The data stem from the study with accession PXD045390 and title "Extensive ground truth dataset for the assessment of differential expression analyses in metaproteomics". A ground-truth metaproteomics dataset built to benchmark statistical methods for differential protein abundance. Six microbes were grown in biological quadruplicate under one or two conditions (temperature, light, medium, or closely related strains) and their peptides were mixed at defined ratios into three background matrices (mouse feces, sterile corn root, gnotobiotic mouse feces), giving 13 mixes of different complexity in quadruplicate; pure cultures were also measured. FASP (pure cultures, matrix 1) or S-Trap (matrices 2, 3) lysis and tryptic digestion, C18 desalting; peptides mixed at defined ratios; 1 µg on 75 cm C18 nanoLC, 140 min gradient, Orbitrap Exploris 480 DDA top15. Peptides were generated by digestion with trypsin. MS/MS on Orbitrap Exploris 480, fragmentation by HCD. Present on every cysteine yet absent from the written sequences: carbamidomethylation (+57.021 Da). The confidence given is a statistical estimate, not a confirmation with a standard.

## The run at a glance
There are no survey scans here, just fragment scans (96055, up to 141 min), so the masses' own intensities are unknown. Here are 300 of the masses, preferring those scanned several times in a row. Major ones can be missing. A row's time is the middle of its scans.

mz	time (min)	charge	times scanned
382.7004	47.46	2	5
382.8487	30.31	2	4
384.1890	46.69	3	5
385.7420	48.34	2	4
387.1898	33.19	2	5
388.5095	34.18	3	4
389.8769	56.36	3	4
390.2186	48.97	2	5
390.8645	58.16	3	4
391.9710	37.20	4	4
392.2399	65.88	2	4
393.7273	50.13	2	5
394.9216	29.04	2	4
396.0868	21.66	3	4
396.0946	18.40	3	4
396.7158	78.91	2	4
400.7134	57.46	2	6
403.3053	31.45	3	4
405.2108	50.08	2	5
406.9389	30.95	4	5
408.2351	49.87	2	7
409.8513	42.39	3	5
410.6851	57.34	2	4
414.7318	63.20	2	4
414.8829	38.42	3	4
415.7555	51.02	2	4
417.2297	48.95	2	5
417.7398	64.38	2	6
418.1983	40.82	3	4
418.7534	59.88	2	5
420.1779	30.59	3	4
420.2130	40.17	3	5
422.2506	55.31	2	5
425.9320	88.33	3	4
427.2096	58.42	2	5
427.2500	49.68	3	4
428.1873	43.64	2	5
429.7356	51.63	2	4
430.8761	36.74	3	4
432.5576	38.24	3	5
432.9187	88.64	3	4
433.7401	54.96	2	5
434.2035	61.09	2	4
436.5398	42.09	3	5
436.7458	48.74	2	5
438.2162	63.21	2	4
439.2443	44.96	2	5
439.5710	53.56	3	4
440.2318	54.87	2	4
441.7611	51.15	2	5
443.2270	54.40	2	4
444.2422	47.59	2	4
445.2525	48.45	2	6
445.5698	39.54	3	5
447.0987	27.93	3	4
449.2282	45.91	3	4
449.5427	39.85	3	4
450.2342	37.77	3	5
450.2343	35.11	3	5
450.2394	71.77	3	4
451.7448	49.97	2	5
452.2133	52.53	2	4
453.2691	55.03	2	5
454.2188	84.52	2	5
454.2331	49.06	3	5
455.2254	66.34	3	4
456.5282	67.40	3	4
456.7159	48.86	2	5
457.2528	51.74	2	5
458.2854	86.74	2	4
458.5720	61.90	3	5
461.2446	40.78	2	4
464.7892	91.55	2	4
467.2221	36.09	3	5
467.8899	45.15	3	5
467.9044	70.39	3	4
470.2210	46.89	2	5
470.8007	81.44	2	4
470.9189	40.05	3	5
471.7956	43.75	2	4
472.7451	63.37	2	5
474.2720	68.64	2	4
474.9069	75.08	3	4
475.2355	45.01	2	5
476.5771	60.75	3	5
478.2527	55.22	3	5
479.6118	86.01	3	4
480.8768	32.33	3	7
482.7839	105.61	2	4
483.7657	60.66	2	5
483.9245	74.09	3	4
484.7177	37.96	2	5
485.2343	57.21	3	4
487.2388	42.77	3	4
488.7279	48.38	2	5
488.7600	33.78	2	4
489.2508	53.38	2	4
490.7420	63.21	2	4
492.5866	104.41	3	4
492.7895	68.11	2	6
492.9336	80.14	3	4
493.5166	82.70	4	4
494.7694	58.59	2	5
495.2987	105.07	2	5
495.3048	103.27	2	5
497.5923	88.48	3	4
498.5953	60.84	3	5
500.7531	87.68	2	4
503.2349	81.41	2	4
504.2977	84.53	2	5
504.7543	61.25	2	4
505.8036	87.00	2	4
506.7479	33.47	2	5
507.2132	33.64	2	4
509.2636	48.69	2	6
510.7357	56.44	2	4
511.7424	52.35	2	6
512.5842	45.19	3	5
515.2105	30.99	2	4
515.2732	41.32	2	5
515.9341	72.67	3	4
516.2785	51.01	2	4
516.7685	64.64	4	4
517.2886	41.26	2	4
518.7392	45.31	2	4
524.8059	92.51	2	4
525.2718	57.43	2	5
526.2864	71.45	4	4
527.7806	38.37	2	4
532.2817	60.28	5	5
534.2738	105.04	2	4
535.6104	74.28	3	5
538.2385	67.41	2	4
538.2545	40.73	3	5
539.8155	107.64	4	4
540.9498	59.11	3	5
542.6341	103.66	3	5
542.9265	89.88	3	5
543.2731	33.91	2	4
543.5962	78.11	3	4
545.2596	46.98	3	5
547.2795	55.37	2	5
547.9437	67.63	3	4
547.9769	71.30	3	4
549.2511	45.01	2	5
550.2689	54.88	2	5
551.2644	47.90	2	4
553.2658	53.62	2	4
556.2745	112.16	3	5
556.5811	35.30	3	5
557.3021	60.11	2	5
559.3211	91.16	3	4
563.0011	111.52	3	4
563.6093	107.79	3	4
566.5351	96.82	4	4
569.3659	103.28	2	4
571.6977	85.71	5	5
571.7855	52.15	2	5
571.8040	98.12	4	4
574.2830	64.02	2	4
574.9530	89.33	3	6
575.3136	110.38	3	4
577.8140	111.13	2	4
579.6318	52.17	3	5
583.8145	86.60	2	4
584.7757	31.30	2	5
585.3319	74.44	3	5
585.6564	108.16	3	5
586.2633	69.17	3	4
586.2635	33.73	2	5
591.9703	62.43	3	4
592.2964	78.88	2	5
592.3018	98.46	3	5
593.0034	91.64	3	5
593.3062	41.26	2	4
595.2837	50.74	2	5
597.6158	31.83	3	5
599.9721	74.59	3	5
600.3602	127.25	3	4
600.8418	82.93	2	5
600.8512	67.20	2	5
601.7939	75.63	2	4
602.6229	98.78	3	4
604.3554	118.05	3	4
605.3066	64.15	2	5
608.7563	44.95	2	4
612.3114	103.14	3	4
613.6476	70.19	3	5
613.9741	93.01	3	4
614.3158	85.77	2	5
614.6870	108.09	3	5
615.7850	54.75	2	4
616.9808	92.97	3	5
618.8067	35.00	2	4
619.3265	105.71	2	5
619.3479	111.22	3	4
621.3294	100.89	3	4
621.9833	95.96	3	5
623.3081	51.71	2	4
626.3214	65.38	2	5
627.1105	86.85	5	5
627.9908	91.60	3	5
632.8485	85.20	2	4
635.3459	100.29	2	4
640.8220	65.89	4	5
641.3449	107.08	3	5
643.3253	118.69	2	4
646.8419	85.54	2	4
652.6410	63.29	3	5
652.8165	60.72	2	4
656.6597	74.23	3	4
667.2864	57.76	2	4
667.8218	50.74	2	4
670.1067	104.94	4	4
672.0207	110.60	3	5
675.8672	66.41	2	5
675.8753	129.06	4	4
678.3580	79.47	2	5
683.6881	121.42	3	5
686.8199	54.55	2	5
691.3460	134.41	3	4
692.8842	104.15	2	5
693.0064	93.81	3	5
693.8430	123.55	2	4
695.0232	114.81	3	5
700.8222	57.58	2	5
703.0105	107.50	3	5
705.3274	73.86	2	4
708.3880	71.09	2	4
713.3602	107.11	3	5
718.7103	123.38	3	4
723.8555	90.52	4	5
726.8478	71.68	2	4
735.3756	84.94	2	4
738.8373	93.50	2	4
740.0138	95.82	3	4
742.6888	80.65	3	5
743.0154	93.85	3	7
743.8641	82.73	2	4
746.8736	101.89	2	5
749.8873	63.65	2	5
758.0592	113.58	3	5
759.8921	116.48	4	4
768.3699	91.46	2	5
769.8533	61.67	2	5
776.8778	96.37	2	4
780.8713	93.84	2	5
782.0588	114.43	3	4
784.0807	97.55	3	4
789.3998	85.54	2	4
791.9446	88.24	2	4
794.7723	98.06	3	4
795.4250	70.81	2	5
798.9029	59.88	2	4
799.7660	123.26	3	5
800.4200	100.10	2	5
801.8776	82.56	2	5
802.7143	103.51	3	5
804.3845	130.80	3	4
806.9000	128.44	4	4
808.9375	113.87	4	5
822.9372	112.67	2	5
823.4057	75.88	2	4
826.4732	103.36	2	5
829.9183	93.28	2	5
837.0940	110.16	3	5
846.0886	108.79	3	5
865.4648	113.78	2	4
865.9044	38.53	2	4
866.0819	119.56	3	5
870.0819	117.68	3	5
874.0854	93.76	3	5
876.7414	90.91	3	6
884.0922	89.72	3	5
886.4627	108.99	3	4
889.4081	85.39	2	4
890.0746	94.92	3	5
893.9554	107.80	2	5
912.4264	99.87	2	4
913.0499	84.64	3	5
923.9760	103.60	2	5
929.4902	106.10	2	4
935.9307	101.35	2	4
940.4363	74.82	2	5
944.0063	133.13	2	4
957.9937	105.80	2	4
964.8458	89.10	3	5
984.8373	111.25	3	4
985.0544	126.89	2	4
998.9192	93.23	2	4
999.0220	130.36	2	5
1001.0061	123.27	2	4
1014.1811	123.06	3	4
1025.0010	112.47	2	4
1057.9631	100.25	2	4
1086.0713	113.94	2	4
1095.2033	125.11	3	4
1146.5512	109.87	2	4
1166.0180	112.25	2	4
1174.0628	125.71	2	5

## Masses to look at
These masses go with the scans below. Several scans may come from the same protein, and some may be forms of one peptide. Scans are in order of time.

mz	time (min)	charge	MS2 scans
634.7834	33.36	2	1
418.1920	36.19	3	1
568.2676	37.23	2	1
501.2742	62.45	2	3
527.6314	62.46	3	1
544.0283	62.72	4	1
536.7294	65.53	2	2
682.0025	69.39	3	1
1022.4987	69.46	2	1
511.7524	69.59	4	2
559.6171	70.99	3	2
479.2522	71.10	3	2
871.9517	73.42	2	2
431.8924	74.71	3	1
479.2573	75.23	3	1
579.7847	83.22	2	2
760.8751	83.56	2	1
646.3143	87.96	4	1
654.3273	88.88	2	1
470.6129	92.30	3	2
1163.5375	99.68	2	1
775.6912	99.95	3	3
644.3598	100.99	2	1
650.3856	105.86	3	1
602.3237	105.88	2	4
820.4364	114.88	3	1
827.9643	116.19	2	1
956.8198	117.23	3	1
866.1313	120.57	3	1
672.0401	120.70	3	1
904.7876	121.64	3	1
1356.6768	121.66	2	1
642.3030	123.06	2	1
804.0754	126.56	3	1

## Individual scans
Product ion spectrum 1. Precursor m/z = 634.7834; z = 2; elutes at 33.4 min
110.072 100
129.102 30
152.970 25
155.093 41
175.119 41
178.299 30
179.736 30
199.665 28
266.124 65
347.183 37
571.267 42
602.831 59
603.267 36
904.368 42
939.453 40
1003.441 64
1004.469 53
Proposed peptide: HQVWM(ox)SHGDR
Chance of being right: 90%
From: GMP synthase [glutamine-hydrolyzing] (guaA, Q1MMJ7, Rhizobium johnstonii)
Assigned peaks: Imm-H = 110.072; y1 = 175.119; b2 = 266.124; b3-H2O = 347.183; y7 = 904.368; y8 = 1003.441

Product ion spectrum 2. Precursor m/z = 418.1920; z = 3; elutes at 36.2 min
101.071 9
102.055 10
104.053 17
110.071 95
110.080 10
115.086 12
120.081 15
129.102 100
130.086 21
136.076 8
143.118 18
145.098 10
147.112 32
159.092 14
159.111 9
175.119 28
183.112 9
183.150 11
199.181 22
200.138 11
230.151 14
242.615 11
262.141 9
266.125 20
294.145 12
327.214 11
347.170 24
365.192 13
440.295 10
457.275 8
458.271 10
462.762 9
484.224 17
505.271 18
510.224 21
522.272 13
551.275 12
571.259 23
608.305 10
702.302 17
Proposed peptide: HQVWMSHGDR
Chance of being right: 99%
From: GMP synthase [glutamine-hydrolyzing] (guaA, Q1MMJ7, Rhizobium johnstonii)
Assigned peaks: Imm-Q = 101.071; Imm-M = 104.053; Imm-H = 110.071; Imm-W = 159.092; y1 = 175.119; y4^2 = 242.615; b2 = 266.125; y3 = 347.170; b3 = 365.192; y4 = 484.224; b4 = 551.275; y5 = 571.259; y6 = 702.302

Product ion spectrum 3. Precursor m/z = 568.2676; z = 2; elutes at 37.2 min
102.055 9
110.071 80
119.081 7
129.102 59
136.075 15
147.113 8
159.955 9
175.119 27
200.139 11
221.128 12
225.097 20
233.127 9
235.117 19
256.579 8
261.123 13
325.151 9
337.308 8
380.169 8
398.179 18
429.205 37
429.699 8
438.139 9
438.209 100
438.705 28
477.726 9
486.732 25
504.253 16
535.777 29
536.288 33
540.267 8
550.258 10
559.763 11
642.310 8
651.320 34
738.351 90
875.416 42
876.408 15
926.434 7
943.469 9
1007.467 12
Proposed peptide: YPHSFSGGQR
Chance of being right: 99%
From: ATP-binding component of ABC transporter (pRL110054, Q1M6Y3, Rhizobium johnstonii)
Assigned peaks: Imm-H = 110.071; Imm-Y = 136.075; y1 = 175.119; internal HS = 225.097; a2 = 233.127; internal PH = 235.117; b2 = 261.123; b3-H2O = 380.169; b3 = 398.179; y8-H2O^2 = 429.205; y8-NH3^2 = 429.699; y8^2 = 438.209; y9-H2O^2 = 477.726; y9^2 = 486.732; y5 = 504.253; y6 = 651.320; y7 = 738.351; y8 = 875.416

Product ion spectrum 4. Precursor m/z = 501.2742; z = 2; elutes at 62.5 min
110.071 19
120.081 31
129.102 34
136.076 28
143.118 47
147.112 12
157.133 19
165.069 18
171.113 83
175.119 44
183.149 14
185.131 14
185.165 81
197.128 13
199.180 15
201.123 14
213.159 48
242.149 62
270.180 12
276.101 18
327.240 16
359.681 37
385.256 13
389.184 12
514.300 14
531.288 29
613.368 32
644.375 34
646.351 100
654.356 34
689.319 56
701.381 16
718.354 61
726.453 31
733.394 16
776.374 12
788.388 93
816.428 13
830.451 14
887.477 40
Proposed peptide: M(ox)QLVEPLR
Chance of being right: 90%
From: GMP synthase [glutamine-hydrolyzing] (guaA, Q1MMJ7, Rhizobium johnstonii)
Assigned peaks: y1 = 175.119; b2 = 276.101; y3 = 385.256; b3 = 389.184; y4 = 514.300; y5 = 613.368; y6 = 726.453

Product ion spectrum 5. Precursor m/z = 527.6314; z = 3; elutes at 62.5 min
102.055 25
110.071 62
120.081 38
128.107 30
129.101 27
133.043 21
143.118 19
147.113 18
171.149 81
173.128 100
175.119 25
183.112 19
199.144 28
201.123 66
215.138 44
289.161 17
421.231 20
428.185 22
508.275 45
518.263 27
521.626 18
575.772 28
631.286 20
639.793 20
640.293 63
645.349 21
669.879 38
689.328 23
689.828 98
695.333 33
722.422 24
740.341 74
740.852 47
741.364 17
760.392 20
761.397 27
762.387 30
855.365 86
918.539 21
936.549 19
Proposed peptide: EIILRDPVHPYTK
Chance of being right: 90%
From: ATP-binding component of ABC transporter (pRL110054, Q1M6Y3, Rhizobium johnstonii)
Assigned peaks: a1 = 102.055; Imm-H = 110.071; y1-H2O = 129.101; y1 = 147.113; a2 = 215.138; y7^2 = 421.231; y4 = 508.275; precursor-H2O^3 = 521.626; y11^2 = 669.879; b6-H2O = 722.422; b8-H2O = 918.539; b8 = 936.549

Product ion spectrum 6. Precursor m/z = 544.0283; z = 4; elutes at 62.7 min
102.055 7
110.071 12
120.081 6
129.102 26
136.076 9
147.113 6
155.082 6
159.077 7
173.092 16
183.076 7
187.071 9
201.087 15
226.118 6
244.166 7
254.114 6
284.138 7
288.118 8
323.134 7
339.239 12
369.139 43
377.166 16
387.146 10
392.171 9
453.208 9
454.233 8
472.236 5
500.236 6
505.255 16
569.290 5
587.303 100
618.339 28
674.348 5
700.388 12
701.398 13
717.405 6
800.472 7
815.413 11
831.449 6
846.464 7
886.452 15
Proposed peptide: unknown

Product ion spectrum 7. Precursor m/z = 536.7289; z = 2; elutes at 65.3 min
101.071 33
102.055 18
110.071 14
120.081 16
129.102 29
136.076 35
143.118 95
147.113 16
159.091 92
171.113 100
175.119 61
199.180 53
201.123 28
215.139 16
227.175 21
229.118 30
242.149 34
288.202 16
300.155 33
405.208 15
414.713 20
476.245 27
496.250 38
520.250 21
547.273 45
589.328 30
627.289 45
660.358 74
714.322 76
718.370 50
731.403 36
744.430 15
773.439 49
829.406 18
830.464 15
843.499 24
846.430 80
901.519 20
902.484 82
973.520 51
Proposed peptide: GDWSMSAYR
Chance of being right: 99%
From: GMP synthase [glutamine-hydrolyzing] (guaA, Q1MMJ7, Rhizobium johnstonii)
Assigned peaks: Imm-Y = 136.076; Imm-W = 159.091; y1 = 175.119; y4 = 496.250; y5 = 627.289; y6 = 714.322
Apparently also in the isolation window: VAELIEEAAK, 2+, precursor 536.80. Ions: y1 = 147.113; b2 = 171.113; b3 = 300.155; y5 = 547.273; y6 = 660.358; y7 = 773.439; y8 = 902.484; y9 = 973.520

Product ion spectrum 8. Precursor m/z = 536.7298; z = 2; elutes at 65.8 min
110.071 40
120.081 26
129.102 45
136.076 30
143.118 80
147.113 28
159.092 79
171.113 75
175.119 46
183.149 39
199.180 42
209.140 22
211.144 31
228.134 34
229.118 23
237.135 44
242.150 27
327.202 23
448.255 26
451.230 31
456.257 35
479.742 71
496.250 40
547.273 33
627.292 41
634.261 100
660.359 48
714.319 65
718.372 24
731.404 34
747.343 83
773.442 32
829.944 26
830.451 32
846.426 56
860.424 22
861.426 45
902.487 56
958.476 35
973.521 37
Same precursor as scan 7 and at about the same time. Recurring here: scan 7's y1, y4, y5 and y6.
Proposed peptide: GDWSMSAYR
Chance of being right: 99%
From: GMP synthase [glutamine-hydrolyzing] (guaA, Q1MMJ7, Rhizobium johnstonii)
Assigned peaks: Imm-Y = 136.076; Imm-W = 159.092; y1 = 175.119; y4 = 496.250; y5 = 627.292; y6 = 714.319
Apparently also in the isolation window: VAELIEEAAK, 2+, precursor 536.80. Ions: y1 = 147.113; b2 = 171.113; y5 = 547.273; y6 = 660.359; y7 = 773.442; y8 = 902.487; y9 = 973.521

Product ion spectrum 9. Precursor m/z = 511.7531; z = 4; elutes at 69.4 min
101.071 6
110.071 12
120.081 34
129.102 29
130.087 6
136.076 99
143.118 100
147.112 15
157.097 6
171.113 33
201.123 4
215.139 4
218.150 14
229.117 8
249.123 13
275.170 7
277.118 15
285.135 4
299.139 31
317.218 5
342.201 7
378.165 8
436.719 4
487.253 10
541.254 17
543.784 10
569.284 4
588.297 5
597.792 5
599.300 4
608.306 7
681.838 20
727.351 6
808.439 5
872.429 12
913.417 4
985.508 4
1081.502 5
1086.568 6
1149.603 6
Proposed peptide: YYGVQFHPEVVHTPDGAK
Chance of being right: 90%
From: GMP synthase [glutamine-hydrolyzing] (guaA, Q1MMJ7, Rhizobium johnstonii)
Assigned peaks: Imm-Q = 101.071; Imm-H = 110.071; Imm-F = 120.081; y1-H2O = 129.102; y1-NH3 = 130.087; Imm-Y = 136.076; y1 = 147.112; internal GV = 157.097; y2-NH3 = 201.123; y2 = 218.150; internal EV = 229.117; y3 = 275.170; internal FH = 285.135; a2 = 299.139; y5 = 487.253; y6 = 588.297

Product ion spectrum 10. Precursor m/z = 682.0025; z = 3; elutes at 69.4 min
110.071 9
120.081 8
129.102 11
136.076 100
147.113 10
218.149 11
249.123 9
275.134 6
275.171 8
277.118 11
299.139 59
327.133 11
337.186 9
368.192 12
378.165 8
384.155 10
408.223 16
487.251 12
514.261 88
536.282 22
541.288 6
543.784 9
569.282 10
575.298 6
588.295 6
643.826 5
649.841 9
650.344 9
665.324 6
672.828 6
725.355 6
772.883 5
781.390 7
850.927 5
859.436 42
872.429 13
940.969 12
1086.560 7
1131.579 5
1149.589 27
Same neutral mass as scan 9, in a different charge state and at about the same time. Recurring here: scan 9's y1, y2, y3, y5 and y6.
Proposed peptide: YYGVQFHPEVVHTPDGAK
Chance of being right: 99%
From: GMP synthase [glutamine-hydrolyzing] (guaA, Q1MMJ7, Rhizobium johnstonii)
Assigned peaks: Imm-H = 110.071; Imm-F = 120.081; y1-H2O = 129.102; Imm-Y = 136.076; y1 = 147.113; y2 = 218.149; y3 = 275.171; a2 = 299.139; b2 = 327.133; b3 = 384.155; y5 = 487.251; y11^2 = 575.298; y6 = 588.295; y12^2 = 643.826; y7 = 725.355; y14-NH3^2 = 772.883; y14^2 = 781.390; y16-NH3^2 = 850.927; y16^2 = 859.436; y17^2 = 940.969; y11-H2O = 1131.579; y11 = 1149.589

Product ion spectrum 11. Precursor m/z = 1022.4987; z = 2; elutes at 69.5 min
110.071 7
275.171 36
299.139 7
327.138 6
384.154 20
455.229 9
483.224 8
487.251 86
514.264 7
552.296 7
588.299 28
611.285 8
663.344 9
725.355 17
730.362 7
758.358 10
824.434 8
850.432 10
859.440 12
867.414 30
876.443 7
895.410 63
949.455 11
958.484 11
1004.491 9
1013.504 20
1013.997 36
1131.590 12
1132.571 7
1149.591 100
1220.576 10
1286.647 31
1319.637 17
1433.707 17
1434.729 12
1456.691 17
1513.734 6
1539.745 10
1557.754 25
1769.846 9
Same neutral mass as scan 9, at another charge and at about the same time. Shared peaks include that scan's y3, y5 and y6.
Proposed peptide: YYGVQFHPEVVHTPDGAK
Chance of being right: 99%
From: GMP synthase [glutamine-hydrolyzing] (guaA, Q1MMJ7, Rhizobium johnstonii)
Assigned peaks: Imm-H = 110.071; y3 = 275.171; a2 = 299.139; b2 = 327.138; b3 = 384.154; a4 = 455.229; b4 = 483.224; y5 = 487.251; y6 = 588.299; b5 = 611.285; internal PEVVHT = 663.344; y7 = 725.355; b6 = 758.358; y8 = 824.434; y16-H2O^2 = 850.432; y16^2 = 859.440; a7 = 867.414; b7 = 895.410; b17^2 = 949.455; precursor-H2O^2 = 1013.504; precursor-NH3^2 = 1013.997; y11-H2O = 1131.590; y11-NH3 = 1132.571; y11 = 1149.591; b10 = 1220.576; y12 = 1286.647; b11 = 1319.637; y13 = 1433.707; b12 = 1456.691; b13-H2O = 1539.745; b13 = 1557.754; b15 = 1769.846

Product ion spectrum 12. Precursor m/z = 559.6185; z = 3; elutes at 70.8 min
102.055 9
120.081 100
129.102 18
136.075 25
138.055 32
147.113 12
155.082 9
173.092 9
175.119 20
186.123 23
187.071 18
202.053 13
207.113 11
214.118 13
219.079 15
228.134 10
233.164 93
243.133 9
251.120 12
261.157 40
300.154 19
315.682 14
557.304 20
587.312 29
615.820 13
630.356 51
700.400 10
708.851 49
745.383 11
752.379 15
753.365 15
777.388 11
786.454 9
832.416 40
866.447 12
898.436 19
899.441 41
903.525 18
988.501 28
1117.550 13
Proposed peptide: FIGELEGVSDPETKR
Chance of being right: 99%
From: GMP synthase [glutamine-hydrolyzing] (guaA, Q1MMJ7, Rhizobium johnstonii)
Assigned peaks: Imm-E = 102.055; Imm-F = 120.081; y1 = 175.119; internal GE = 187.071; a2 = 233.164; internal EL = 243.133; b2 = 261.157; internal IGE = 300.154; y5^2 = 315.682; y11^2 = 615.820; y5 = 630.356; y13^2 = 708.851; y6 = 745.383; y7 = 832.416; y9 = 988.501; y10 = 1117.550
Apparently also in the isolation window: QRPGDAQIIIPVSER, 3+, precursor 560.31. Ions: y5 = 587.312; y6 = 700.400; b7 = 753.365; b8 = 866.447

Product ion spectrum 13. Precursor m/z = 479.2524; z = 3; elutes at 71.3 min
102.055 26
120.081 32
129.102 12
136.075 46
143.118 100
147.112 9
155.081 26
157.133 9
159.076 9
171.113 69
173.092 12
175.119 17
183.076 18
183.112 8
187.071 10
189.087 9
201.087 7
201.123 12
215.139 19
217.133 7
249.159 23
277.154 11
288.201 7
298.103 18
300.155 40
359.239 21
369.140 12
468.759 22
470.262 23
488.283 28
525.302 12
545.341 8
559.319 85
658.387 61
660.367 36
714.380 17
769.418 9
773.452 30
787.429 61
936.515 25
Proposed peptide: EADAIYLDEIRK
Chance of being right: 99%
From: GMP synthase [glutamine-hydrolyzing] (guaA, Q1MMJ7, Rhizobium johnstonii)
Assigned peaks: a1 = 102.055; y1-H2O = 129.102; Imm-Y = 136.075; y1 = 147.112; a2 = 173.092; b2-H2O = 183.076; b2 = 201.087; b3-H2O = 298.103; internal DAI = 300.155; b4-H2O = 369.140; y7^2 = 468.759; y8^2 = 525.302; y4 = 545.341; y5 = 660.367; y6 = 773.452; y7 = 936.515

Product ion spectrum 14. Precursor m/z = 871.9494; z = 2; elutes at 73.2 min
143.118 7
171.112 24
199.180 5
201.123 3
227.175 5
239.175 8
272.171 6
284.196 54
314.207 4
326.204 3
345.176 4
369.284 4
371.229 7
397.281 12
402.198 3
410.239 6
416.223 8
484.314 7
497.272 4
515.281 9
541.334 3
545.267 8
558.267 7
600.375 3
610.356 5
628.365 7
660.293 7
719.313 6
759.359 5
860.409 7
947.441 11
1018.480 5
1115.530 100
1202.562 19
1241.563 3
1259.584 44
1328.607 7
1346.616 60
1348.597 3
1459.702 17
Proposed peptide: AVILSGSPASTVDEGSPR
Chance of being right: 99%
From: GMP synthase [glutamine-hydrolyzing] (guaA, Q1MMJ7, Rhizobium johnstonii)
Assigned peaks: a2 = 143.118; b2 = 171.112; internal IL-CO = 199.180; internal LS = 201.123; internal IL = 227.175; y2 = 272.171; b3 = 284.196; internal ILS = 314.207; internal LSGS = 345.176; a4 = 369.284; internal ILSG = 371.229; b4 = 397.281; y4 = 416.223; b5 = 484.314; b6 = 541.334; y5 = 545.267; y11^2 = 558.267; b7-H2O = 610.356; b7 = 628.365; y6 = 660.293; y7 = 759.359; y8 = 860.409; y9 = 947.441; y10 = 1018.480; y11 = 1115.530; y12 = 1202.562; y13-H2O = 1241.563; y13 = 1259.584; y14-H2O = 1328.607; y14 = 1346.616; y15 = 1459.702

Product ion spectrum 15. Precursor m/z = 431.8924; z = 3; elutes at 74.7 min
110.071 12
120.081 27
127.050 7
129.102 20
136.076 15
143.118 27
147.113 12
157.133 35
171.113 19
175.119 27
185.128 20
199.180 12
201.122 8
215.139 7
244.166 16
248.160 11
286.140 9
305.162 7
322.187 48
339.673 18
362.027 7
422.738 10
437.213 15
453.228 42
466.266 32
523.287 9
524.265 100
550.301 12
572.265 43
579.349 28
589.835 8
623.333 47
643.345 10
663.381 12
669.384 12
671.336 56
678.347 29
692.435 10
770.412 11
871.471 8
Proposed peptide: KDEAAGVVAMFR
Chance of being right: 99%
From: GMP synthase [glutamine-hydrolyzing] (guaA, Q1MMJ7, Rhizobium johnstonii)
Assigned peaks: Imm-F = 120.081; internal VA-CO = 143.118; internal VA = 171.113; y1 = 175.119; y2-NH3 = 305.162; y2 = 322.187; y3 = 453.228; y4 = 524.265; b6 = 572.265; y5 = 623.333; a7 = 643.345; b7 = 671.336
Apparently also in the isolation window: GDLIAFTK, 2+, precursor 432.74. Ions: y1 = 147.113; y2 = 248.160; b3 = 286.140; y4 = 466.266; y5 = 579.349; y6 = 692.435

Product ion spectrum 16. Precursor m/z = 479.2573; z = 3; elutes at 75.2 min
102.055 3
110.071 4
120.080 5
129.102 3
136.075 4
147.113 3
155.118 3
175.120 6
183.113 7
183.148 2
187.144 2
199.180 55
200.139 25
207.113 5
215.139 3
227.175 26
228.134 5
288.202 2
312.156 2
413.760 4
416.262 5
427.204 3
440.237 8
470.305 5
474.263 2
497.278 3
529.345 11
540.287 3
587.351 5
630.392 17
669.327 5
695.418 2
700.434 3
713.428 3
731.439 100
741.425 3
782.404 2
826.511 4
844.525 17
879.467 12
Proposed peptide: NILSEPLEIHDR
Chance of being right: 99%
From: ATP-binding component of ABC transporter (pRL110054, Q1M6Y3, Rhizobium johnstonii)
Assigned peaks: Imm-E = 102.055; Imm-H = 110.071; y1 = 175.120; a2 = 200.139; b2 = 228.134; y3 = 427.204; y7^2 = 440.237; y4 = 540.287; y5 = 669.327; y7 = 879.467
Apparently also in the isolation window: ILTTLQIR, 2+, precursor 479.31. Ions: b2 = 227.175; y2 = 288.202; y3 = 416.262; y4 = 529.345; y5 = 630.392; y6 = 731.439; y7 = 844.525

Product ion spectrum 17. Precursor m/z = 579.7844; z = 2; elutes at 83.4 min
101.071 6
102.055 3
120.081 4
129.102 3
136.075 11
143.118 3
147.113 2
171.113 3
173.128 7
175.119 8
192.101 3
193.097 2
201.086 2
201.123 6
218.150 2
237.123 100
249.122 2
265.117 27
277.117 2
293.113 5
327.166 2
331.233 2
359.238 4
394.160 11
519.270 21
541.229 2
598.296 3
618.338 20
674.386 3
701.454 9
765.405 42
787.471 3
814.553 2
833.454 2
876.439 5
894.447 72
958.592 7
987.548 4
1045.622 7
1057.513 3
Proposed peptide: TYEFVCALR
Chance of being right: 99%
From: GMP synthase [glutamine-hydrolyzing] (guaA, Q1MMJ7, Rhizobium johnstonii)
Assigned peaks: Imm-E = 102.055; Imm-F = 120.081; Imm-Y = 136.075; y1 = 175.119; a2 = 237.123; internal EF-CO = 249.122; b2 = 265.117; internal EF = 277.117; internal YE = 293.113; y3 = 359.238; b3 = 394.160; y4 = 519.270; b4 = 541.229; y5 = 618.338; y6 = 765.405; y7-H2O = 876.439; y7 = 894.447; y8 = 1057.513
Apparently also in the isolation window: LSGSLGTIVIAK, 2+, precursor 579.86. Ions: y1 = 147.113; b2 = 201.123; y2 = 218.150; y3 = 331.233; y7 = 701.454; y10 = 958.592; y11 = 1045.622

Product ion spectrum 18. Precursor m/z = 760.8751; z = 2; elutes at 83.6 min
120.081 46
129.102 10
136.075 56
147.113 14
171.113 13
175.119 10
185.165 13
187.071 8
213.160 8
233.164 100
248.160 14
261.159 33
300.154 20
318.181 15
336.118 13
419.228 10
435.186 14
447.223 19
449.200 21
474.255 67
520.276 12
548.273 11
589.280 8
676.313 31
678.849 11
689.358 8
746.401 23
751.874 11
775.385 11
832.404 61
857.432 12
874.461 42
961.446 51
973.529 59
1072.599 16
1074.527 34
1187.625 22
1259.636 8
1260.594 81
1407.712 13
Relative to scan 12, this peptide measures about 156.10 Da lighter. The peaks in common include scan 12's b2. Moved by the same mass: that scan's y5 to 474.255 (y4 here), y6 to 589.280 (y5 here), y7 to 676.313 (y6 here), y9 to 832.404 (y8 here), y10 to 961.446 (y9 here).
Proposed peptide: FIGELEGVSDPETK
Chance of being right: 99%
From: GMP synthase [glutamine-hydrolyzing] (guaA, Q1MMJ7, Rhizobium johnstonii)
Assigned peaks: Imm-F = 120.081; y1-H2O = 129.102; y1 = 147.113; internal GE = 187.071; a2 = 233.164; y2 = 248.160; b2 = 261.159; internal IGE = 300.154; b3 = 318.181; a4 = 419.228; b4 = 447.223; y4 = 474.255; y5 = 589.280; y6 = 676.313; precursor-H2O^2 = 751.874; y7 = 775.385; y8 = 832.404; y9 = 961.446; y10 = 1074.527; y12 = 1260.594
Apparently also in the isolation window: IGYDVVQNESGLVK, 2+, precursor 760.90. Ions: b2 = 171.113; b4 = 449.200; b5 = 548.273; y7 = 746.401; y8 = 874.461; y9 = 973.529; y10 = 1072.599; y11 = 1187.625; y13 = 1407.712

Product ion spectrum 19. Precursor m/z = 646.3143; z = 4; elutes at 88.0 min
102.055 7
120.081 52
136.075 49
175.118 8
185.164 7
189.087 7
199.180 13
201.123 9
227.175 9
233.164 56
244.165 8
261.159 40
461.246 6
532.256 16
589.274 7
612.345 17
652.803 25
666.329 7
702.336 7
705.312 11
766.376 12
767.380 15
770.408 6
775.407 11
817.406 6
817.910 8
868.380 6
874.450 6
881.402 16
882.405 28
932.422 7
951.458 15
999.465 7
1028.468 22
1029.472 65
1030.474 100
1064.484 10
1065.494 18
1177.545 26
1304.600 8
Proposed peptide: VREAGVYCEIVPFQSAEEGFHR picked at isotope +2
Chance of being right: 90%
From: GMP synthase [glutamine-hydrolyzing] (guaA, Q1MMJ7, Rhizobium johnstonii)
Assigned peaks: Imm-E = 102.055; b2-NH3^2 = 120.081; Imm-Y = 136.075; y1 = 175.118; b6 = 612.345; y11^2 = 652.803; y12^2 = 702.336; b7 = 775.407; y8 = 932.422; b9 = 1064.484; b9 M+1 = 1065.494; y11 = 1304.600

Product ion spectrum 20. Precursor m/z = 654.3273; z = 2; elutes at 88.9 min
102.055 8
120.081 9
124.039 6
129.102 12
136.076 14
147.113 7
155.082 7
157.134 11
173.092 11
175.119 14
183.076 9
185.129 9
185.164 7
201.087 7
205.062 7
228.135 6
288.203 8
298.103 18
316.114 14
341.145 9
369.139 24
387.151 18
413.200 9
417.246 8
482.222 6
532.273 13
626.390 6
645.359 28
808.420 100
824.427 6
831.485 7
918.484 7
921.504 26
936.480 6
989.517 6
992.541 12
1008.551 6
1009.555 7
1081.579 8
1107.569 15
Against scan 13, this peptide measures about 128.10 Da lighter. The peaks in common include scan 13's b2. Moved by the same mass: scan 13's y4 to 417.246 (y3 here), y5 to 532.273 (y4 here), y6 to 645.359 (y5 here), y7 to 808.420 (y6 here).
Proposed peptide: EADAIYLDEIR
Chance of being right: 99%
From: GMP synthase [glutamine-hydrolyzing] (guaA, Q1MMJ7, Rhizobium johnstonii)
Assigned peaks: a1 = 102.055; Imm-Y = 136.076; internal AI-CO = 157.134; a2 = 173.092; y1 = 175.119; b2-H2O = 183.076; internal AI = 185.129; b2 = 201.087; y2 = 288.203; b3-H2O = 298.103; b3 = 316.114; b4-H2O = 369.139; b4 = 387.151; y3 = 417.246; b5-H2O = 482.222; y4 = 532.273; y5 = 645.359; y6 = 808.420; y7 = 921.504; y8 = 992.541; y9 = 1107.569

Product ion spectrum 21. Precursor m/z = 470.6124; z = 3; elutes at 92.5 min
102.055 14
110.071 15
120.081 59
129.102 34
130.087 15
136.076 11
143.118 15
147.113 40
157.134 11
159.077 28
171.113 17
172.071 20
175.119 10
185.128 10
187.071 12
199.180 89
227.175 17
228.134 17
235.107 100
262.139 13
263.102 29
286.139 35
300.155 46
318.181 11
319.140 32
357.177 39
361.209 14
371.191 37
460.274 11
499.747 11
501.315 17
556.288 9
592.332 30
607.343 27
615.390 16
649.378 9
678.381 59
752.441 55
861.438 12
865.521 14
Proposed peptide: LIGNFIHNIAGIK
Chance of being right: 45%
Alternative assignments: LIGNFIHNIAGLK, 45%
The sequence fits with Ile and with Leu.
From: GMP synthase [glutamine-hydrolyzing] (guaA, Q1MMJ7, Rhizobium johnstonii)
Assigned peaks (best match): Imm-H = 110.071; Imm-F = 120.081; y1-H2O = 129.102; y1-NH3 = 130.087; y1 = 147.113; a2 = 199.180; b2 = 227.175; internal GNF = 319.140; y11^2 = 592.332; y7 = 752.441; y8 = 865.521
Apparently also in the isolation window: DFAFVVDK, 2+, precursor 470.74. Ions: y2 = 262.139; b2 = 263.102; y3 = 361.209; y4 = 460.274; y5 = 607.343; y6 = 678.381

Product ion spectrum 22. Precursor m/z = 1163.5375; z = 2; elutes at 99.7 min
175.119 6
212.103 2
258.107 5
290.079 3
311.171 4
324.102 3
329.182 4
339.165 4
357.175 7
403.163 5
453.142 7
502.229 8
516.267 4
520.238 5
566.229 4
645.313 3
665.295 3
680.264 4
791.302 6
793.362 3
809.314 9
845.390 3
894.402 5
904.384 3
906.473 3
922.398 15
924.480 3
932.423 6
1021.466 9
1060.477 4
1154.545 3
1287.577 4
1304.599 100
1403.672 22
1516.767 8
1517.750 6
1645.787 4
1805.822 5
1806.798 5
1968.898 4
Proposed peptide: EAGVYCEIVPFQSAEEGFHR picked at isotope +1
Chance of being right: 99%
From: GMP synthase [glutamine-hydrolyzing] (guaA, Q1MMJ7, Rhizobium johnstonii)
Assigned peaks: y1 = 175.119; b3 = 258.107; internal CE = 290.079; internal YC = 324.102; a4 = 329.182; b4-H2O = 339.165; b4 = 357.175; internal CEI = 403.163; internal YCE = 453.142; b5-H2O = 502.229; y4 = 516.267; b5 = 520.238; internal YCEI = 566.229; y5 = 645.313; b6 = 680.264; b7-H2O = 791.302; b7 = 809.314; y7 = 845.390; y15-H2O^2 = 894.402; b8-H2O = 904.384; b8 = 922.398; y8 = 932.423; b9 = 1021.466; y9 = 1060.477; y11-NH3 = 1287.577; y11 = 1304.599; y12 = 1403.672; y13 = 1516.767; y14 = 1645.787; y15 = 1805.822; y16 = 1968.898

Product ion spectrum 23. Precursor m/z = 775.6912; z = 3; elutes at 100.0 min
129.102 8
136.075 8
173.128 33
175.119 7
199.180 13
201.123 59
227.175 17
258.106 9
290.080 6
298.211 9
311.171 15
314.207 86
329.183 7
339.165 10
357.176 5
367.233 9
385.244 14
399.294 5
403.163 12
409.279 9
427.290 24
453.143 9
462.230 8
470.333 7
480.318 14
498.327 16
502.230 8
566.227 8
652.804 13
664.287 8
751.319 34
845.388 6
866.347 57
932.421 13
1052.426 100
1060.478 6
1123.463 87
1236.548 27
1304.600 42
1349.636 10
Proposed peptide: EAGVYCEIVPFQSAEEGFHR
Chance of being right: 90%
From: GMP synthase [glutamine-hydrolyzing] (guaA, Q1MMJ7, Rhizobium johnstonii)
Assigned peaks: Imm-Y = 136.075; y1 = 175.119; b3 = 258.106; a4 = 329.183; b4-H2O = 339.165; b4 = 357.176; b5-H2O = 502.230; y11^2 = 652.804; y7 = 845.388; y8 = 932.421; y9 = 1060.478; y11 = 1304.600
Apparently also in the isolation window: SILLAWDSSDEASR, 2+, precursor 775.37. Ions: b2 = 201.123; b3 = 314.207; b4 = 427.290; y4 = 462.230; b5 = 498.327; y6 = 664.287; y7 = 751.319; y8 = 866.347; y9 = 1052.426; y10 = 1123.463; y11 = 1236.548; y12 = 1349.636

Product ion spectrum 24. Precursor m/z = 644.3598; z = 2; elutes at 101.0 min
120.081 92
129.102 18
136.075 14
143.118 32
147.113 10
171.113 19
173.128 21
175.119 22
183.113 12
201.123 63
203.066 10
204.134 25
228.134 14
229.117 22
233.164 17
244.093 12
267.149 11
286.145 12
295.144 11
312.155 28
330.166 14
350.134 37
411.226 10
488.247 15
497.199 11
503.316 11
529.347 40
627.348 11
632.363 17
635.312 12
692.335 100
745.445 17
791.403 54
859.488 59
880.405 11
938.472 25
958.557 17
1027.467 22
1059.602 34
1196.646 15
Proposed peptide: EVTVNLESLVGK
Chance of being right: 99%
From: ATP-binding component of ABC transporter (pRL110054, Q1M6Y3, Rhizobium johnstonii)
Assigned peaks: y1-H2O = 129.102; y1 = 147.113; a2 = 201.123; y2 = 204.134; b2 = 229.117; b3-H2O = 312.155; b3 = 330.166; b4-H2O = 411.226; y5 = 503.316; y6 = 632.363; y7 = 745.445; y8 = 859.488; y9 = 958.557; y10 = 1059.602
Apparently also in the isolation window: SDFFVGFSPER, 2+, precursor 644.30. Ions: y1 = 175.119; b2 = 203.066; b3 = 350.134; y4 = 488.247; b4 = 497.199; y5 = 635.312; y6 = 692.335; y7 = 791.403; y8 = 938.472

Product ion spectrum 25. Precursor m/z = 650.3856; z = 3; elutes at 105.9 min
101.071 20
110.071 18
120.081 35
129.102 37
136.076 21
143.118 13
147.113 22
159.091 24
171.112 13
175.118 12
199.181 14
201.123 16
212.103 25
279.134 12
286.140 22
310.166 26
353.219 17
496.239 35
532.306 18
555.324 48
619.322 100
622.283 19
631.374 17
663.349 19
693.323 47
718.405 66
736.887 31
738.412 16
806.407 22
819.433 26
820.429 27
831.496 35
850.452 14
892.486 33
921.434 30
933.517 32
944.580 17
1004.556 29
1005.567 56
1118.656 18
Proposed peptide: KPLQAEAPGILLSVANLSK
Chance of being right: 90%
From: ATP-binding component of ABC transporter (pRL110054, Q1M6Y3, Rhizobium johnstonii)
Assigned peaks: Imm-Q = 101.071; y1-H2O = 129.102; y1 = 147.113; y5 = 532.306; y6 = 631.374; y7 = 718.405; b7 = 738.412; y8 = 831.496; b9 = 892.486; y9 = 944.580; b10 = 1005.567; b11 = 1118.656

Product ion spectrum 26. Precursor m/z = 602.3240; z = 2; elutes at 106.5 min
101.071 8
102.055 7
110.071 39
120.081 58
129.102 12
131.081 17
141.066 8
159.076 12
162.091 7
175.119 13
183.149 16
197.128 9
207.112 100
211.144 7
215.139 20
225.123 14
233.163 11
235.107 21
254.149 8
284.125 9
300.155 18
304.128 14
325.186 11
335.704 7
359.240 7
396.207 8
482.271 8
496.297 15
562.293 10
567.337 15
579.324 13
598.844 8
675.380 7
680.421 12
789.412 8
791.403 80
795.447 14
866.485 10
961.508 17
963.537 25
Proposed peptide: ELGLPDSFIGR
Chance of being right: 99%
From: GMP synthase [glutamine-hydrolyzing] (guaA, Q1MMJ7, Rhizobium johnstonii)
Assigned peaks: a1 = 102.055; Imm-F = 120.081; y1 = 175.119; a2 = 215.139; b2-H2O = 225.123; b3 = 300.155; y7^2 = 396.207; y5-NH3 = 562.293; y5 = 579.324; y7 = 791.403; y9 = 961.508
Apparently also in the isolation window: SFSAPINLHFDQSPADLAHLAR, 4+, precursor 602.56. Ions: b2 = 235.107; y3 = 359.240; y4 = 496.297; y5 = 567.337; y6 = 680.421; y7 = 795.447; y8 = 866.485; y9 = 963.537

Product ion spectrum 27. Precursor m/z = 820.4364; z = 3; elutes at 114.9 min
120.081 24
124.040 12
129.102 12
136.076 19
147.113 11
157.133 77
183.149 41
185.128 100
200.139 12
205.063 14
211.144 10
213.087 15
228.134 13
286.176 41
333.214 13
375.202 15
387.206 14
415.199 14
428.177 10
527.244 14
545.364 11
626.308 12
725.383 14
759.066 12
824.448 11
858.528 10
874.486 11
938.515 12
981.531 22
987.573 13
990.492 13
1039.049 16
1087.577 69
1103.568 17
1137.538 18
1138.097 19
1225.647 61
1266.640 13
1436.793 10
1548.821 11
Proposed peptide: AITPDSGAVVFNDGKEVVDVLSVK
Chance of being right: 90%
From: ATP-binding component of ABC transporter (pRL110054, Q1M6Y3, Rhizobium johnstonii)
Assigned peaks: Imm-F = 120.081; y1-H2O = 129.102; y1 = 147.113; a2 = 157.133; b2 = 185.128; internal PD = 213.087; internal GAV = 228.134; b3 = 286.176; y3 = 333.214; internal PDSGA = 428.177; internal PDSGAV = 527.244; y5 = 545.364; y21^3 = 725.383; y22^3 = 759.066; y15^2 = 824.448; y8 = 858.528; y19^2 = 981.531; y9 = 987.573; y20^2 = 1039.049; y21^2 = 1087.577; y22^2 = 1138.097; y14 = 1548.821

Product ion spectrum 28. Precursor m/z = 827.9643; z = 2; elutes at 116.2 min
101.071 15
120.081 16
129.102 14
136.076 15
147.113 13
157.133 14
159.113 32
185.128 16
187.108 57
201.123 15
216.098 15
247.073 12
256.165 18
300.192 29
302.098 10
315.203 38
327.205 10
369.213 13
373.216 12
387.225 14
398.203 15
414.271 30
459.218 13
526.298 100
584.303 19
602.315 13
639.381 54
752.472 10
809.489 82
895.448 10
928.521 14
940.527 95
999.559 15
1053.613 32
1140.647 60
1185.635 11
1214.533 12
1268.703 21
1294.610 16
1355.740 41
Proposed peptide: SVISQSIMGILPNPAK
Chance of being right: 99%
From: ATP-binding component of ABC transporter (pRL110054, Q1M6Y3, Rhizobium johnstonii)
Assigned peaks: Imm-Q = 101.071; y1-H2O = 129.102; y1 = 147.113; a2 = 159.113; b2 = 187.108; y2-NH3 = 201.123; internal SQ = 216.098; b3 = 300.192; y3 = 315.203; b4-H2O = 369.213; b4 = 387.225; y5 = 526.298; b6-H2O = 584.303; b6 = 602.315; y6 = 639.381; y7 = 752.472; y8 = 809.489; y9 = 940.527; y10 = 1053.613; y11 = 1140.647; y12 = 1268.703; y13 = 1355.740

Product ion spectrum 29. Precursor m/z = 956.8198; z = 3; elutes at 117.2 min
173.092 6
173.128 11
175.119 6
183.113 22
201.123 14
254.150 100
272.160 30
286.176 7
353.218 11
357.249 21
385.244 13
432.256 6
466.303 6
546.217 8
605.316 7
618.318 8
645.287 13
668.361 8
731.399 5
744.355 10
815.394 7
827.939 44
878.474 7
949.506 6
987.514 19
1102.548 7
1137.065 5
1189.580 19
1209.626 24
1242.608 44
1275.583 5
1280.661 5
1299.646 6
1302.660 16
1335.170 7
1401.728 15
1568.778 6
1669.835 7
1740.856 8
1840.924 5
Proposed peptide: VTALPDGFEVVATSSNAPYAFIADEKR
Chance of being right: 99%
From: GMP synthase [glutamine-hydrolyzing] (guaA, Q1MMJ7, Rhizobium johnstonii)
Assigned peaks: internal TA = 173.092; a2 = 173.128; y1 = 175.119; b2-H2O = 183.113; b2 = 201.123; b3-H2O = 254.150; b3 = 272.160; internal TAL = 286.176; a4 = 357.249; b4 = 385.244; y3 = 432.256; internal PDGFE = 546.217; y10^2 = 605.316; y5 = 618.318; internal PDGFEV = 645.287; y6 = 731.399; y7 = 878.474; y8 = 949.506; y10 = 1209.626; y23^2 = 1242.608; y11 = 1280.661; y14 = 1568.778; y16 = 1740.856

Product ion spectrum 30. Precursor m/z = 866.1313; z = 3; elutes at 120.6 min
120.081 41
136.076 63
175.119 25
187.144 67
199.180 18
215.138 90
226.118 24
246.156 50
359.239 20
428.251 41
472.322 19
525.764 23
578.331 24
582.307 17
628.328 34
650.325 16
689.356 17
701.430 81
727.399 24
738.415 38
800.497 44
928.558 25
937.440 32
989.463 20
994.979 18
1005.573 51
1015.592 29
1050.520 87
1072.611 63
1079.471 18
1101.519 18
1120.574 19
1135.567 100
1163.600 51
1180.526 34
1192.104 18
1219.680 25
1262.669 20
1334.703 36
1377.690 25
Proposed peptide: TQTAHPDSVLIVDFGSQVTQLIAR
Chance of being right: 99%
From: GMP synthase [glutamine-hydrolyzing] (guaA, Q1MMJ7, Rhizobium johnstonii)
Assigned peaks: Imm-F = 120.081; y1 = 175.119; y2 = 246.156; y3 = 359.239; y4 = 472.322; b10^2 = 525.764; b11^2 = 582.307; b13^2 = 689.356; y6 = 701.430; y7 = 800.497; y8 = 928.558; b9 = 937.440; y9 = 1015.592; b10 = 1050.520; y10 = 1072.611; b11 = 1163.600; y11 = 1219.680; b12 = 1262.669; y12 = 1334.703; b13 = 1377.690

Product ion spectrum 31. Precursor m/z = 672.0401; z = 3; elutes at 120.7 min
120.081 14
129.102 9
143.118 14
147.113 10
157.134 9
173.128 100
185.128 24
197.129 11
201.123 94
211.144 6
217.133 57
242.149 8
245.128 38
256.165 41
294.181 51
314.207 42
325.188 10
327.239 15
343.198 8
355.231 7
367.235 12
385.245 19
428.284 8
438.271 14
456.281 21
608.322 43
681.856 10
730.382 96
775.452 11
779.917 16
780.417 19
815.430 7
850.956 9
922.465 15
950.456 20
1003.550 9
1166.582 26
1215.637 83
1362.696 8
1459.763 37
Proposed peptide: SLLAAVPFPDLDRPLDFK
Chance of being right: 99%
From: ATP-binding component of ABC transporter (pRL110054, Q1M6Y3, Rhizobium johnstonii)
Assigned peaks: Imm-F = 120.081; y1-H2O = 129.102; y1 = 147.113; internal LA-CO = 157.134; a2 = 173.128; internal LA = 185.128; internal VP = 197.129; b2 = 201.123; internal PL = 211.144; internal PF-CO = 217.133; internal AAV = 242.149; internal PF = 245.128; internal LAA = 256.165; y2 = 294.181; b3 = 314.207; internal LAAV = 355.231; b4-H2O = 367.235; b4 = 385.245; a5 = 428.284; b5-H2O = 438.271; b5 = 456.281; y10^2 = 608.322; y11^2 = 681.856; y12^2 = 730.382; y6 = 775.452; y13^2 = 779.917; y13^2 M+1 = 780.417; y14^2 = 815.430; y15^2 = 850.956; y8 = 1003.550; y10 = 1215.637; y11 = 1362.696; y12 = 1459.763

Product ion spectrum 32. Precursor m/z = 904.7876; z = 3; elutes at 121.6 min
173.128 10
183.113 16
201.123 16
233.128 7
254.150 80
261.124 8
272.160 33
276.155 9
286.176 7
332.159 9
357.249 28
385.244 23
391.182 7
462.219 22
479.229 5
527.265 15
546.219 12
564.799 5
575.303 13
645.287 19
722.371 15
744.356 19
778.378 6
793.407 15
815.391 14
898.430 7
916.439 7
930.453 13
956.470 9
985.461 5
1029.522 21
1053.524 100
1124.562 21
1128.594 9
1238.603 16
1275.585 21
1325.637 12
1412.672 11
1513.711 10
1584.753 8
Against scan 29, the neutral mass is about 156.10 Da lighter. The peaks in common include scan 29's b2, b3 and b4. Moved by the same mass: scan 29's y3 to 276.155 (y2 here), y5 to 462.219 (y4 here), y6 to 575.303 (y5 here), y7 to 722.371 (y6 here), y8 to 793.407 (y7 here).
Proposed peptide: VTALPDGFEVVATSSNAPYAFIADEK
Chance of being right: 99%
From: GMP synthase [glutamine-hydrolyzing] (guaA, Q1MMJ7, Rhizobium johnstonii)
Assigned peaks: a2 = 173.128; b2-H2O = 183.113; b2 = 201.123; internal PY-CO = 233.128; b3-H2O = 254.150; internal PY = 261.124; b3 = 272.160; y2 = 276.155; internal TAL = 286.176; internal APY = 332.159; a4 = 357.249; b4 = 385.244; y3 = 391.182; y4 = 462.219; internal PYAF = 479.229; y9^2 = 527.265; internal PDGFE = 546.219; y5 = 575.303; internal PDGFEV = 645.287; y6 = 722.371; y7 = 793.407; b9 = 930.453; y8 = 956.470; b10 = 1029.522; y9 = 1053.524; y10 = 1124.562; b11 = 1128.594; y11 = 1238.603; y12 = 1325.637; y13 = 1412.672; y14 = 1513.711; y15 = 1584.753

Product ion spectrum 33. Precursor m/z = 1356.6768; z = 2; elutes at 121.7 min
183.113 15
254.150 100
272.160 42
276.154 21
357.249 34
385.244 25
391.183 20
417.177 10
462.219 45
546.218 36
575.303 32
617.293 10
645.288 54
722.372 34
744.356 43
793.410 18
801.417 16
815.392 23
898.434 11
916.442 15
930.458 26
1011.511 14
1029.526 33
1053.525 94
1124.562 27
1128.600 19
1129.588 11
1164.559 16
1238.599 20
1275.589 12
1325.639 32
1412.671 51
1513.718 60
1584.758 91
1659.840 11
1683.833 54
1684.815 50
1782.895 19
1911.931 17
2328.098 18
Same neutral mass as scan 32, at another charge and at about the same time. The peaks in common include that scan's y7, y9, y10, y11, y12, y13, y14 and y15.
Proposed peptide: VTALPDGFEVVATSSNAPYAFIADEK
Chance of being right: 99%
From: GMP synthase [glutamine-hydrolyzing] (guaA, Q1MMJ7, Rhizobium johnstonii)
Assigned peaks: b2-H2O = 183.113; b3-H2O = 254.150; b3 = 272.160; y2 = 276.154; a4 = 357.249; b4 = 385.244; y3 = 391.183; internal PDGF = 417.177; y4 = 462.219; internal PDGFE = 546.218; y5 = 575.303; internal PDGFEV = 645.288; y6 = 722.372; y7 = 793.410; b8 = 801.417; b9 = 930.458; b10-H2O = 1011.511; b10 = 1029.526; y9 = 1053.525; y10 = 1124.562; b11 = 1128.600; y22^2 = 1164.559; y11 = 1238.599; y12 = 1325.639; y13 = 1412.671; y14 = 1513.718; y15 = 1584.758; b17 = 1659.840; y16 = 1683.833; y17 = 1782.895; y18 = 1911.931; y22 = 2328.098

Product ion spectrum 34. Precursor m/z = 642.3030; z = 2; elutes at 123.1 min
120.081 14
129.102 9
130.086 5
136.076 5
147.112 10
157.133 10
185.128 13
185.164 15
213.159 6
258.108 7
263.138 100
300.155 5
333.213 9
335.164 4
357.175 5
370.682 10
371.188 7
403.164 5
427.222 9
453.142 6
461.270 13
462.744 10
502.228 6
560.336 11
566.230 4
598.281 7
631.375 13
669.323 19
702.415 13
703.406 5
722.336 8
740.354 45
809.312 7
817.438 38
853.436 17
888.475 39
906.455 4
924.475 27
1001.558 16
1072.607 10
Against scan 23, the neutral mass is about 1041.46 Da lighter. Shared peaks include that scan's b3 and b4. Moved by the same mass: scan 23's y11 to 263.138 (y2 here).
Proposed peptide: EAGVYCEIVPF
Chance of being right: 75%
Alternative assignments: something else, 25%
From: GMP synthase [glutamine-hydrolyzing] (guaA, Q1MMJ7, Rhizobium johnstonii), if the peptide is right
Assigned peaks: Imm-F = 120.081; Imm-Y = 136.076; b3 = 258.108; y2 = 263.138; b4 = 357.175; internal CEI = 403.164; internal YCE = 453.142; b5-H2O = 502.228; internal YCEI = 566.230; b7 = 809.312

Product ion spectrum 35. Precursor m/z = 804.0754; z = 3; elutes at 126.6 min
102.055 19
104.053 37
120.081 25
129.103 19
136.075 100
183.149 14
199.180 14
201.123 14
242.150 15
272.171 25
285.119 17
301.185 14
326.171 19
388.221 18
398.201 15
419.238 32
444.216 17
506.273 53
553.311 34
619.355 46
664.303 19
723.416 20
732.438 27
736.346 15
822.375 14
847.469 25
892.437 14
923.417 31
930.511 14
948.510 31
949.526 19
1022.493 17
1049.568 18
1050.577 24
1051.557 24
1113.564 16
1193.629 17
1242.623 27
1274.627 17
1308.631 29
Proposed peptide: ASGSILFTDPLDGSTTDILSFPR
Chance of being right: 99%
From: ATP-binding component of ABC transporter (pRL110054, Q1M6Y3, Rhizobium johnstonii)
Assigned peaks: Imm-F = 120.081; internal SI = 201.123; y2 = 272.171; b4-H2O = 285.119; internal DPL = 326.171; b5-H2O = 398.201; y3 = 419.238; y4 = 506.273; y5 = 619.355; y6 = 732.438; y7 = 847.469; b9 = 892.437; y8-H2O = 930.511; y8 = 948.510; y9 = 1049.568; y11 = 1193.629; b13 = 1274.627; y12 = 1308.631

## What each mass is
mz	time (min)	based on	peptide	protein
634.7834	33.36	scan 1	HQVWM(ox)SHGDR	guaA
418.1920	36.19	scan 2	HQVWMSHGDR	guaA
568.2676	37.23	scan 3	YPHSFSGGQR	ATP-binding component of ABC transporter (Q1M6Y3)
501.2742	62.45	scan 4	M(ox)QLVEPLR	guaA
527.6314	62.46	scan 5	EIILRDPVHPYTK	ATP-binding component of ABC transporter (Q1M6Y3)
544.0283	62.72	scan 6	unassigned	-
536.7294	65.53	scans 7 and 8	GDWSMSAYR	guaA
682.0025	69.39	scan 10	YYGVQFHPEVVHTPDGAK	guaA
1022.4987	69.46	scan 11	YYGVQFHPEVVHTPDGAK	guaA
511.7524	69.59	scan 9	YYGVQFHPEVVHTPDGAK	guaA
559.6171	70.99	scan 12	FIGELEGVSDPETKR	guaA
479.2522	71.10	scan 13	EADAIYLDEIRK	guaA
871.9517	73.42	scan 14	AVILSGSPASTVDEGSPR	guaA
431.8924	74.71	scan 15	KDEAAGVVAMFR	guaA
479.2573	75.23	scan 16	NILSEPLEIHDR	ATP-binding component of ABC transporter (Q1M6Y3)
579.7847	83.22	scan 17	TYEFVCALR	guaA
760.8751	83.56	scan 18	FIGELEGVSDPETK	guaA
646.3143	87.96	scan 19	VREAGVYCEIVPFQSAEEGFHR picked at isotope +2	guaA
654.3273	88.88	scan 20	EADAIYLDEIR	guaA
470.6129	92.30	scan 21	LIGNFIHNIAGIK (I or L uncertain)	guaA
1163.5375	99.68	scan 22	EAGVYCEIVPFQSAEEGFHR picked at isotope +1	guaA
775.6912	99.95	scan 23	EAGVYCEIVPFQSAEEGFHR	guaA
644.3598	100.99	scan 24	EVTVNLESLVGK	ATP-binding component of ABC transporter (Q1M6Y3)
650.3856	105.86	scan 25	KPLQAEAPGILLSVANLSK	ATP-binding component of ABC transporter (Q1M6Y3)
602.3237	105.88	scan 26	ELGLPDSFIGR	guaA
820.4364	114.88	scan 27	AITPDSGAVVFNDGKEVVDVLSVK	ATP-binding component of ABC transporter (Q1M6Y3)
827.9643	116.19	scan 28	SVISQSIMGILPNPAK	ATP-binding component of ABC transporter (Q1M6Y3)
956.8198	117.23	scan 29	VTALPDGFEVVATSSNAPYAFIADEKR	guaA
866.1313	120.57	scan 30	TQTAHPDSVLIVDFGSQVTQLIAR	guaA
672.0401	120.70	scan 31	SLLAAVPFPDLDRPLDFK	ATP-binding component of ABC transporter (Q1M6Y3)
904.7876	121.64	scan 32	VTALPDGFEVVATSSNAPYAFIADEK	guaA
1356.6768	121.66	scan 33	VTALPDGFEVVATSSNAPYAFIADEK	guaA
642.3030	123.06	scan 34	EAGVYCEIVPF (uncertain)	guaA, if the peptide is right
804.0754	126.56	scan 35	ASGSILFTDPLDGSTTDILSFPR	ATP-binding component of ABC transporter (Q1M6Y3)

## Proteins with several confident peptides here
- Scans 1, 2, 4, 7, 8, 9, 10, 11, 12, 13, 14, 15, 17, 18, 19, 20, 21, 22, 23, 26, 29, 30, 32 and 33: 18 peptides of GMP synthase [glutamine-hydrolyzing] (guaA, Q1MMJ7, Rhizobium johnstonii). These scans cover residues 2-25, 27-48, 53-70, 132-168, 170-209, 262-273, 289-303, 365-372, 385-395, 421-432 and 460-468 of its 520 residues. Scan 34 may belong here too.
- Scans 3, 5, 16, 24, 25, 27, 28, 31 and 35: 9 peptides of ATP-binding component of ABC transporter (pRL110054, Q1M6Y3, Rhizobium johnstonii). These scans cover residues 51-89, 284-295, 297-315, 369-392, 422-433, 460-469 and 549-579 of its 629 residues.